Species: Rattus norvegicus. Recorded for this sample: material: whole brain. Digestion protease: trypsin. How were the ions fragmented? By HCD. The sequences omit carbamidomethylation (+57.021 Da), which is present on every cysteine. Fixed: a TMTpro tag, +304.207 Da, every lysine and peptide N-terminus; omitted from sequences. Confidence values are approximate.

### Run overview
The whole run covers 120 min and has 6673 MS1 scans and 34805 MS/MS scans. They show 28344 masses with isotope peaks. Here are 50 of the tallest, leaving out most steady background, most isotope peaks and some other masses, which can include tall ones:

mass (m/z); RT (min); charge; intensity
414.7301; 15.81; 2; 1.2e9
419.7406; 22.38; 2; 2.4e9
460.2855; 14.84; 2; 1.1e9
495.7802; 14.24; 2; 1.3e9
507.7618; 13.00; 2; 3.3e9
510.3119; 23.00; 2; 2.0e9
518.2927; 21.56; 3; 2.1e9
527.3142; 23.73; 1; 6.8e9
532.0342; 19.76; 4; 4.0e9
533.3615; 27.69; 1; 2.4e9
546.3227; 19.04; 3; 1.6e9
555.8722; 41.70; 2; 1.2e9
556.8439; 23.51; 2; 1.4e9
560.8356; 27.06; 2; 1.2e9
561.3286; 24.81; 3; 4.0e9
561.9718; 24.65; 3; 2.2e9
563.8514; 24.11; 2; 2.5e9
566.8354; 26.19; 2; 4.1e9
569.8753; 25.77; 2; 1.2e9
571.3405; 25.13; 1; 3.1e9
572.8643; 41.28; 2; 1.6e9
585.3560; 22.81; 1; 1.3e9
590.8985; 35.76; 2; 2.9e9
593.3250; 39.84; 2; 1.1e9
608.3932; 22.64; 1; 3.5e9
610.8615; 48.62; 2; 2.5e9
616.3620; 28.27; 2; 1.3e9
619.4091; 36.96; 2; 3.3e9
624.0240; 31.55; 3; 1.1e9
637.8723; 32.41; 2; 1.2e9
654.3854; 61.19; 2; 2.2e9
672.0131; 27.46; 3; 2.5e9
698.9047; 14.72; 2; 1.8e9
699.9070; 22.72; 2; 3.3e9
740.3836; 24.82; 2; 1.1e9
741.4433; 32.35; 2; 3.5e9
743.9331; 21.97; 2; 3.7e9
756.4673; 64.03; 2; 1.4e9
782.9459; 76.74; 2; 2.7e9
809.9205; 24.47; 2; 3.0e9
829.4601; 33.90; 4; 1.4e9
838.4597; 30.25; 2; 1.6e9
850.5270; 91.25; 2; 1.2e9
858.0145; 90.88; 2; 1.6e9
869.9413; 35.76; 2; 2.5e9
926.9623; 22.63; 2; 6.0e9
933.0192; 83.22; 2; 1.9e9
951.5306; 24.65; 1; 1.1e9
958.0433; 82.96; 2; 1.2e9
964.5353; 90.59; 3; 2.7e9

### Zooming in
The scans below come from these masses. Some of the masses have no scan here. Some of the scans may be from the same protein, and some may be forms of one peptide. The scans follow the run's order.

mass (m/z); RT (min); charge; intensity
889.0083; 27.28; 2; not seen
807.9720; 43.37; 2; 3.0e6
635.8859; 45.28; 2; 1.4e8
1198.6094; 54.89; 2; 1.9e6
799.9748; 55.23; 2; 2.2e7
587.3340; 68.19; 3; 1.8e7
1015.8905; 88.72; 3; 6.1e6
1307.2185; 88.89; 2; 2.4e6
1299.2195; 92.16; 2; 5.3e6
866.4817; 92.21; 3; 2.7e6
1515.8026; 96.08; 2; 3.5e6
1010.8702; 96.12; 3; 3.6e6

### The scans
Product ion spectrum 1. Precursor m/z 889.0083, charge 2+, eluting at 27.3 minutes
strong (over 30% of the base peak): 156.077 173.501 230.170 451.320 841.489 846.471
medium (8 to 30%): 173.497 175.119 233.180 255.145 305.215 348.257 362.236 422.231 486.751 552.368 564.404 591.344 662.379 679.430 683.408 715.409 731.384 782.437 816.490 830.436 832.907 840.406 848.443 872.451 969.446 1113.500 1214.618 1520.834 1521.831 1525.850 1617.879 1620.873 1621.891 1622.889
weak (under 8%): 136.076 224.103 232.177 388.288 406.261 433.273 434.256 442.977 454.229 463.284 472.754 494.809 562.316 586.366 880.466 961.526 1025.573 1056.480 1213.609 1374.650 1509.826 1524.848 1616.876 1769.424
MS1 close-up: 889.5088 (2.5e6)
Fragment matches:
451.320 → y(1)
305.215 → tag ion
848.443 → b(6)
564.404 → y(2)
816.490 → y(4)
679.430 → y(3)
830.436 → b(6)-18
362.236 → b(1)
591.344 → b(3)
662.379 → b(4)
463.284 → b(2)
961.526 → b(7)
1213.609 → b(9)
Likeliest peptide: GTQAGEIHDLK (0.99)

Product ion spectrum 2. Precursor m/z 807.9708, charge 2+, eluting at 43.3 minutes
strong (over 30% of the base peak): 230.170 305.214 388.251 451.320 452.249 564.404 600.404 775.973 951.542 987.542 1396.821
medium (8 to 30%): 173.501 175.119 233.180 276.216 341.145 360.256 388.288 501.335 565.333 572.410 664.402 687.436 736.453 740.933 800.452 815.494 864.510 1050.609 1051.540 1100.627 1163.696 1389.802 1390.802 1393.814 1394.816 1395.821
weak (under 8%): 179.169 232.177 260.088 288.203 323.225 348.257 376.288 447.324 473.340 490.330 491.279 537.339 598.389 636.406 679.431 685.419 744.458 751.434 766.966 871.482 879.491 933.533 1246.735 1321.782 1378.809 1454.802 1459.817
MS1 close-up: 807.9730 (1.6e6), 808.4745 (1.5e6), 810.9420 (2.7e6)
Fragment matches:
775.973 → parent-64^2
451.320 → y(1)
564.404 → y(2)
951.542 → y(7)
987.542 → b(8)-64
305.214 → tag ion
452.249 → b(1)
600.404 → b(3)-64
501.335 → b(2)-64
864.510 → y(6)
736.453 → y(4)
664.402 → b(3)
565.333 → b(2)
687.436 → b(4)-64
1050.609 → y(8)
815.494 → b(6)-64
1051.540 → b(8)
1163.696 → y(9)
1100.627 → b(9)-64
537.339 → a(2)
679.431 → y(3)
636.406 → a(3)
744.458 → b(5)-64
879.491 → b(6)
751.434 → b(4)
933.533 → y(7)-18
Likeliest peptide: M(ox)LVSGAGDIK (0.99)

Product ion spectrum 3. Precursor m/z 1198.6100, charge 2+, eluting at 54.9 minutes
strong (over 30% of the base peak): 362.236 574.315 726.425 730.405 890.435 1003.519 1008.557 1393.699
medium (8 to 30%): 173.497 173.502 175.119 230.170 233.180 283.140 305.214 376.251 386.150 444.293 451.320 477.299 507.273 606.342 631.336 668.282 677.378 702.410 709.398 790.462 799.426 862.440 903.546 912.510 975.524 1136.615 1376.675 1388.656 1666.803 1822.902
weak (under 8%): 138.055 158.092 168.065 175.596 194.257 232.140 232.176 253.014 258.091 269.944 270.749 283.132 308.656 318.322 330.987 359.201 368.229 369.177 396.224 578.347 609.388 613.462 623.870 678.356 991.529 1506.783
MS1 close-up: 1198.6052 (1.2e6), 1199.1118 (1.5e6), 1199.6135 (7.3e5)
Fragment matches:
1393.699 → y(13)
574.315 → b(3)
890.435 → b(6)
726.425 → y(7)
1008.557 → y(10)
362.236 → b(1)
1003.519 → b(7)
730.405 → b(5)
305.214 → tag ion
631.336 → b(4)
975.524 → a(7)
283.140 → internal QPG
1822.902 → y(17)
702.410 → a(5)
862.440 → a(6)
386.150 → internal PCQ
709.398 → y(7)-17
668.282 → internal PCQPGQ
175.119 → y(1)
1666.803 → y(15)
1376.675 → y(13)-17
444.293 → y(4)
1388.656 → b(10)
1136.615 → y(11)
396.224 → internal PGQL
1506.783 → y(14)
232.140 → y(2)
991.529 → y(10)-17
369.177 → internal PDGV
158.092 → y(1)-17
258.091 → internal PC
Likeliest peptide: GPDGVCIPCQPGQPGQLVGR (0.99)

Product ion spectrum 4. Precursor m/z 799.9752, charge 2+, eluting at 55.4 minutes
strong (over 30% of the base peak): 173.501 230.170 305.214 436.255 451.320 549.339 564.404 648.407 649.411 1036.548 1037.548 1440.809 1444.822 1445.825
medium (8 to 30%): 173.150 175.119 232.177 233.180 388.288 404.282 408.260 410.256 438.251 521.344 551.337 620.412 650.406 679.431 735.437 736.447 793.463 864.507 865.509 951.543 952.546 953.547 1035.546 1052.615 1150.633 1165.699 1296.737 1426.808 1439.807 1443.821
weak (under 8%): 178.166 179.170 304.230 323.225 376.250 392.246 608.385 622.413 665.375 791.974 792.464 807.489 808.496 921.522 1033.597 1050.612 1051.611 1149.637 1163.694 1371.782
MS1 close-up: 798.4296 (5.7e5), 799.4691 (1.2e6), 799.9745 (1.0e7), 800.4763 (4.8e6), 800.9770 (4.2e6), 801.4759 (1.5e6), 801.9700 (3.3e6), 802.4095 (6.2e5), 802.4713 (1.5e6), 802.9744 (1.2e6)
Relative to scan 2, this peptide measures about 15.99 Da lighter. The peaks in common include that scan's y(1), y(2), y(3), y(4), y(6), y(7), y(8) and y(9). Moved by the same mass: that scan's b(1) to 436.255, b(2) to 549.339, b(3) to 648.407, b(4) to 735.437, b(8) to 1035.546.
Fragment matches:
451.320 → y(1)
436.255 → b(1)
305.214 → tag ion
564.404 → y(2)
549.339 → b(2)
648.407 → b(3)
736.447 → y(4)
408.260 → a(1)
951.543 → y(7)
864.507 → y(6)
521.344 → a(2)
1035.546 → b(8)
679.431 → y(3)
620.412 → a(3)
735.437 → b(4)
792.464 → b(5)
1163.694 → y(9)
1051.611 → y(8) M+1
1050.612 → y(8)
807.489 → y(5)
Likeliest peptide: MLVSGAGDIK (0.99)

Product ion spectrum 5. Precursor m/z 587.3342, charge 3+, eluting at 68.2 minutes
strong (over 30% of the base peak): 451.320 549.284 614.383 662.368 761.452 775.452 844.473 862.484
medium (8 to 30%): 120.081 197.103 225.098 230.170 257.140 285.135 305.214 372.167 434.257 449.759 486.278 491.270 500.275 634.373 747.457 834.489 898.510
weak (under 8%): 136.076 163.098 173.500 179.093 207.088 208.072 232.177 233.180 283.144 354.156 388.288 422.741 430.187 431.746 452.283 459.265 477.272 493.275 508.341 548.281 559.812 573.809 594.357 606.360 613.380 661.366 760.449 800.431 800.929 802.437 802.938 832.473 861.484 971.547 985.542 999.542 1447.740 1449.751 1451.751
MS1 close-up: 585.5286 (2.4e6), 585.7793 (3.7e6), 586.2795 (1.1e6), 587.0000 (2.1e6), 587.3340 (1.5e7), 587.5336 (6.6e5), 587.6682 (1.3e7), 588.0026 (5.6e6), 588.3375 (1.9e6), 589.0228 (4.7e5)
Fragment matches:
614.383 → y(2)
549.284 → b(2)
662.368 → b(3)
862.484 → b(5)
451.320 → y(1)
761.452 → y(3)
844.473 → b(5)-18
775.452 → b(4)
225.098 → internal SH
197.103 → internal SH-28
257.140 → internal HF-28
500.275 → b(6)^2
491.270 → b(6)-18^2
285.135 → internal HF
305.214 → tag ion
434.257 → b(1)
120.081 → imm. F
449.759 → y(4)^2
372.167 → internal SHF
747.457 → a(4)
834.489 → a(5)
898.510 → y(4)
634.373 → a(3)
985.542 → y(5)
136.076 → imm. Y
573.809 → b(7)^2
207.088 → internal SH-18
999.542 → b(6)
971.547 → a(6)
493.275 → y(5)^2
354.156 → internal SHF-18
606.360 → y(7)^2
Likeliest peptide: EDLLSHFYK (0.99)

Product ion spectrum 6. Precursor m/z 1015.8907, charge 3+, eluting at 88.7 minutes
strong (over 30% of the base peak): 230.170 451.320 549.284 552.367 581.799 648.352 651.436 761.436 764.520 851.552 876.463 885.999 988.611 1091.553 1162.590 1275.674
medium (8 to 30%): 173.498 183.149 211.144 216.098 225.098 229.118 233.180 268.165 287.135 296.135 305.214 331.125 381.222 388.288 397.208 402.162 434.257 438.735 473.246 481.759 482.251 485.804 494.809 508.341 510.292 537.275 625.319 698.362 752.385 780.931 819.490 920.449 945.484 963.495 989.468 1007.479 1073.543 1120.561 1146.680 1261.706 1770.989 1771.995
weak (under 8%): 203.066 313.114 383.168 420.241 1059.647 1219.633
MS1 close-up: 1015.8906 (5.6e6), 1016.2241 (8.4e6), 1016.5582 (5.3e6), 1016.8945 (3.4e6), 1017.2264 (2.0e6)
Fragment matches:
648.352 → b(3)
876.463 → b(5)
651.436 → y(3)
552.367 → y(2)
549.284 → b(2)
851.552 → y(5)
1162.590 → b(8)
1275.674 → b(9)
761.436 → b(4)
451.320 → y(1)
764.520 → y(4)
988.611 → y(6)
1091.553 → b(7)
885.999 → y(14)^2
397.208 → internal PIGE
434.257 → b(1)
183.149 → internal LP-28
963.495 → b(6)
229.118 → internal LD
305.214 → tag ion
625.319 → internal PIGELD
494.809 → y(6)^2
216.098 → internal SQ
1771.995 → y(14) M+1
1073.543 → b(7)-18
485.804 → y(6)-18^2
1770.989 → y(14)
1261.706 → y(9)
211.144 → internal LP
225.098 → internal HS
1146.680 → y(8)
268.165 → internal PIG
780.931 → y(12)^2
331.125 → internal DSQ
510.292 → internal PIGEL
287.135 → internal SQA
296.135 → internal SAH
945.484 → b(6)-18
402.162 → internal DSQA
313.114 → internal DSQ-18
1059.647 → y(7)
383.168 → internal SAHS
203.066 → internal DS
Likeliest peptide: EDVLDSQALPIGELDSAHSIVTK (0.99)

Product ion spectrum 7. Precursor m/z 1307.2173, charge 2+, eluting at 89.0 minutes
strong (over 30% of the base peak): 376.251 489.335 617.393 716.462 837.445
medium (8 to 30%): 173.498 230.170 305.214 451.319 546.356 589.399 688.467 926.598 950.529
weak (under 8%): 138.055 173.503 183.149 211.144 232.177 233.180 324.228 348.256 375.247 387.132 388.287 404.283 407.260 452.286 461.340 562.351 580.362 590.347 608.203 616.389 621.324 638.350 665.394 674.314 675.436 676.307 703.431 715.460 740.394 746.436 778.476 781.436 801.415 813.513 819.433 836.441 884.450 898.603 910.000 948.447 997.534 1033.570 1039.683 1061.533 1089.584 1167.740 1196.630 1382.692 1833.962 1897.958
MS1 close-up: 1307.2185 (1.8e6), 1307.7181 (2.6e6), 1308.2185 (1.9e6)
Fragment matches:
837.445 → y(4)
617.393 → b(4)
716.462 → b(5)
376.251 → b(1)
489.335 → b(2)
451.319 → y(1)
546.356 → b(3)
688.467 → a(5)
589.399 → a(4)
305.214 → tag ion
950.529 → y(5)
926.598 → b(7)
348.256 → a(1)
211.144 → internal PL
452.286 → internal PLIQ
1039.683 → b(8)
580.362 → y(2)
324.228 → internal PLI
461.340 → a(2)
638.350 → internal PLIQGE
819.433 → y(4)-18
740.394 → y(3)
1033.570 → y(6)-64
562.351 → y(2)-18
1167.740 → b(9)
1897.958 → y(13)
1833.962 → y(13)-64
898.603 → a(7)
813.513 → b(6)
1382.692 → y(9)-64
183.149 → internal PL-28
387.132 → internal PCE
1196.630 → y(7)-64
Likeliest peptide: AIGAVPLIQGEYM(ox)IPCEK (0.99)

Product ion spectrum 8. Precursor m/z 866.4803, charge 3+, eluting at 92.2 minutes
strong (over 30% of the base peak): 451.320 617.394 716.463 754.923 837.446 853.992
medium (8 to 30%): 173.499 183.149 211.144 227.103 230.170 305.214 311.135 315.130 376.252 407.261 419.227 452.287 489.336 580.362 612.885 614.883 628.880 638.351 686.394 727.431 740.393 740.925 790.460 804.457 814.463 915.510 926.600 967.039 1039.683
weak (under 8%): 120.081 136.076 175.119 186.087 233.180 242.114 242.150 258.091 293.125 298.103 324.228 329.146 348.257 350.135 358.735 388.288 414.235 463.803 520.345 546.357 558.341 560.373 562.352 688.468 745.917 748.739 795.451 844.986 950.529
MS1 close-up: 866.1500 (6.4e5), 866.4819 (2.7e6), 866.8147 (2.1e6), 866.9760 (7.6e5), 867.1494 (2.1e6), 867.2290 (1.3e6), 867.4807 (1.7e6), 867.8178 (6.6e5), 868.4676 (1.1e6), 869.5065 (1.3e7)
Against scan 7, this peptide measures about 16.00 Da lighter. Shared peaks include scan 7's b(5), b(7), b(8), y(1), y(2), y(3), y(4) and y(5).
Fragment matches:
716.463 → b(5)
837.446 → y(4)
451.320 → y(1)
617.394 → b(4)
580.362 → y(2)
926.600 → b(7)
376.252 → b(1)
211.144 → internal PL
419.227 → y(4)^2
315.130 → internal QGE
1039.683 → b(8)
183.149 → internal PL-28
740.393 → y(3)
305.214 → tag ion
452.287 → internal PLIQ
638.351 → internal PLIQGE
489.336 → b(2)
546.357 → b(3)
136.076 → imm. Y
324.228 → internal PLI
688.468 → a(5)
242.150 → internal IQ
350.135 → internal GEY
562.352 → y(2)-18
348.257 → a(1)
186.087 → internal QG
950.529 → y(5)
258.091 → internal PC
Likeliest peptide: AIGAVPLIQGEYMIPCEK (0.99)

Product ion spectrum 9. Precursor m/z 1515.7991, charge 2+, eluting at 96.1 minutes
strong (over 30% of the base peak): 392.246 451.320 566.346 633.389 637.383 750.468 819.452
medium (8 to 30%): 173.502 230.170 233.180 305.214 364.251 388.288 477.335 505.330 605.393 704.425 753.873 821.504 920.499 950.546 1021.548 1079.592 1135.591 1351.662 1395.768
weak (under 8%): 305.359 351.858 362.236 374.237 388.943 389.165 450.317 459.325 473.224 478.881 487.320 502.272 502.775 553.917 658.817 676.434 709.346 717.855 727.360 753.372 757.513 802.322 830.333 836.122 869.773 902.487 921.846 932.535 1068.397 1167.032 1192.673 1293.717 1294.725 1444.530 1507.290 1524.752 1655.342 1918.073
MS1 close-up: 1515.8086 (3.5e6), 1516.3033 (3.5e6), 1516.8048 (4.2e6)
Fragment matches:
451.320 → y(1)
637.383 → y(3)
392.246 → b(1)
633.389 → b(3)
566.346 → y(2)
819.452 → b(5)
750.468 → y(4)
505.330 → b(2)
305.214 → tag ion
704.425 → b(4)
821.504 → y(5)
920.499 → b(6)
950.546 → y(6)
1351.662 → b(10)
1021.548 → b(7)
477.335 → a(2)
1135.591 → b(8)
605.393 → a(3)
1079.592 → y(7)
364.251 → a(1)
1192.673 → y(8)
1294.725 → y(9) M+1
487.320 → b(2)-18
1293.717 → y(9)
902.487 → b(6)-18
676.434 → a(4)
1507.290 → parent-17^2
389.165 → internal ADTT
932.535 → y(6)-18
473.224 → internal TLEE
Likeliest peptide: SLQADTTNTDTALTTLEEALADK (0.99)

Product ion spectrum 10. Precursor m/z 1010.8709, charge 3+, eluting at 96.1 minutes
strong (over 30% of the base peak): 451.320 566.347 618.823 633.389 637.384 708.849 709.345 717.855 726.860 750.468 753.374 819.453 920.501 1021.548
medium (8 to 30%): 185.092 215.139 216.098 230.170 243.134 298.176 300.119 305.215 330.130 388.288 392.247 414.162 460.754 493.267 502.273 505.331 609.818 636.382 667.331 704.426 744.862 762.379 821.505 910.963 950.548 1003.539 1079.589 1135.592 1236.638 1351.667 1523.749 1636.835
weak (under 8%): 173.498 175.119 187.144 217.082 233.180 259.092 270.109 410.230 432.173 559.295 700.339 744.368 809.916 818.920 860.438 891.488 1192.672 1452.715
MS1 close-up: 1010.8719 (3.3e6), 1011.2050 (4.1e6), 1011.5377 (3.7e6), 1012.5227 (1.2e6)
The same neutral mass as scan 9, at another charge and at about the same time. The peaks in common include that scan's y(1), y(2), y(3), y(4), y(5), y(6), y(7) and y(8).
Fragment matches:
566.347 → y(2)
637.384 → y(3)
451.320 → y(1)
750.468 → y(4)
819.453 → b(5)
920.501 → b(6)
1021.548 → b(7)
633.389 → b(3)
704.426 → b(4)
1135.592 → b(8)
821.505 → y(5)
1079.589 → y(7)
950.548 → y(6)
305.215 → tag ion
505.331 → b(2)
392.247 → b(1)
1523.749 → b(12)
215.139 → internal LT
1351.667 → b(10)
1236.638 → b(9)
1636.835 → b(13)
1003.539 → b(7)-18
216.098 → internal TN
243.134 → internal LE
330.130 → internal EEA
432.173 → internal DTTN
1452.715 → b(11)
1192.672 → y(8)
217.082 → internal DT
187.144 → internal LT-28
259.092 → internal EE
Likeliest peptide: SLQADTTNTDTALTTLEEALADK (0.99)

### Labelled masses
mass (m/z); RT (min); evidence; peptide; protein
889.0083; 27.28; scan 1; GTQAGEIHDLK; Erc1
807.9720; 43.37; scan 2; M(ox)LVSGAGDIK; Cct6a
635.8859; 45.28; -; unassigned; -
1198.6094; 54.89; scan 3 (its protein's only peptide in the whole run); GPDGVCIPCQPGQPGQLVGR; Slc27a4 (rests on one peptide)
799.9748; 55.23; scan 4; MLVSGAGDIK; Cct6a
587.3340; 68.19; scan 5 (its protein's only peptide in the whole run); EDLLSHFYK; Lpgat1 (rests on one peptide)
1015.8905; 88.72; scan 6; EDVLDSQALPIGELDSAHSIVTK; Fmn2
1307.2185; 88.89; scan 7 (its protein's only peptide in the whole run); AIGAVPLIQGEYM(ox)IPCEK; Ctsd (rests on one peptide)
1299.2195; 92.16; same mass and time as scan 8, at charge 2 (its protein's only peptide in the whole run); AIGAVPLIQGEYMIPCEK; Ctsd (rests on one peptide)
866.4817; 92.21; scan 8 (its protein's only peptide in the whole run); AIGAVPLIQGEYMIPCEK; Ctsd (rests on one peptide)
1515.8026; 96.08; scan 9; SLQADTTNTDTALTTLEEALADK; Erc1
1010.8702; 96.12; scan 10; SLQADTTNTDTALTTLEEALADK; Erc1

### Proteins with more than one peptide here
- Scans 1, 9 and 10: 2 peptides of ELKS/Rab6-interacting/CAST family member 1 (Erc1, Q811U3). These scans cover residues 525-535 and 575-597 of its 948 residues.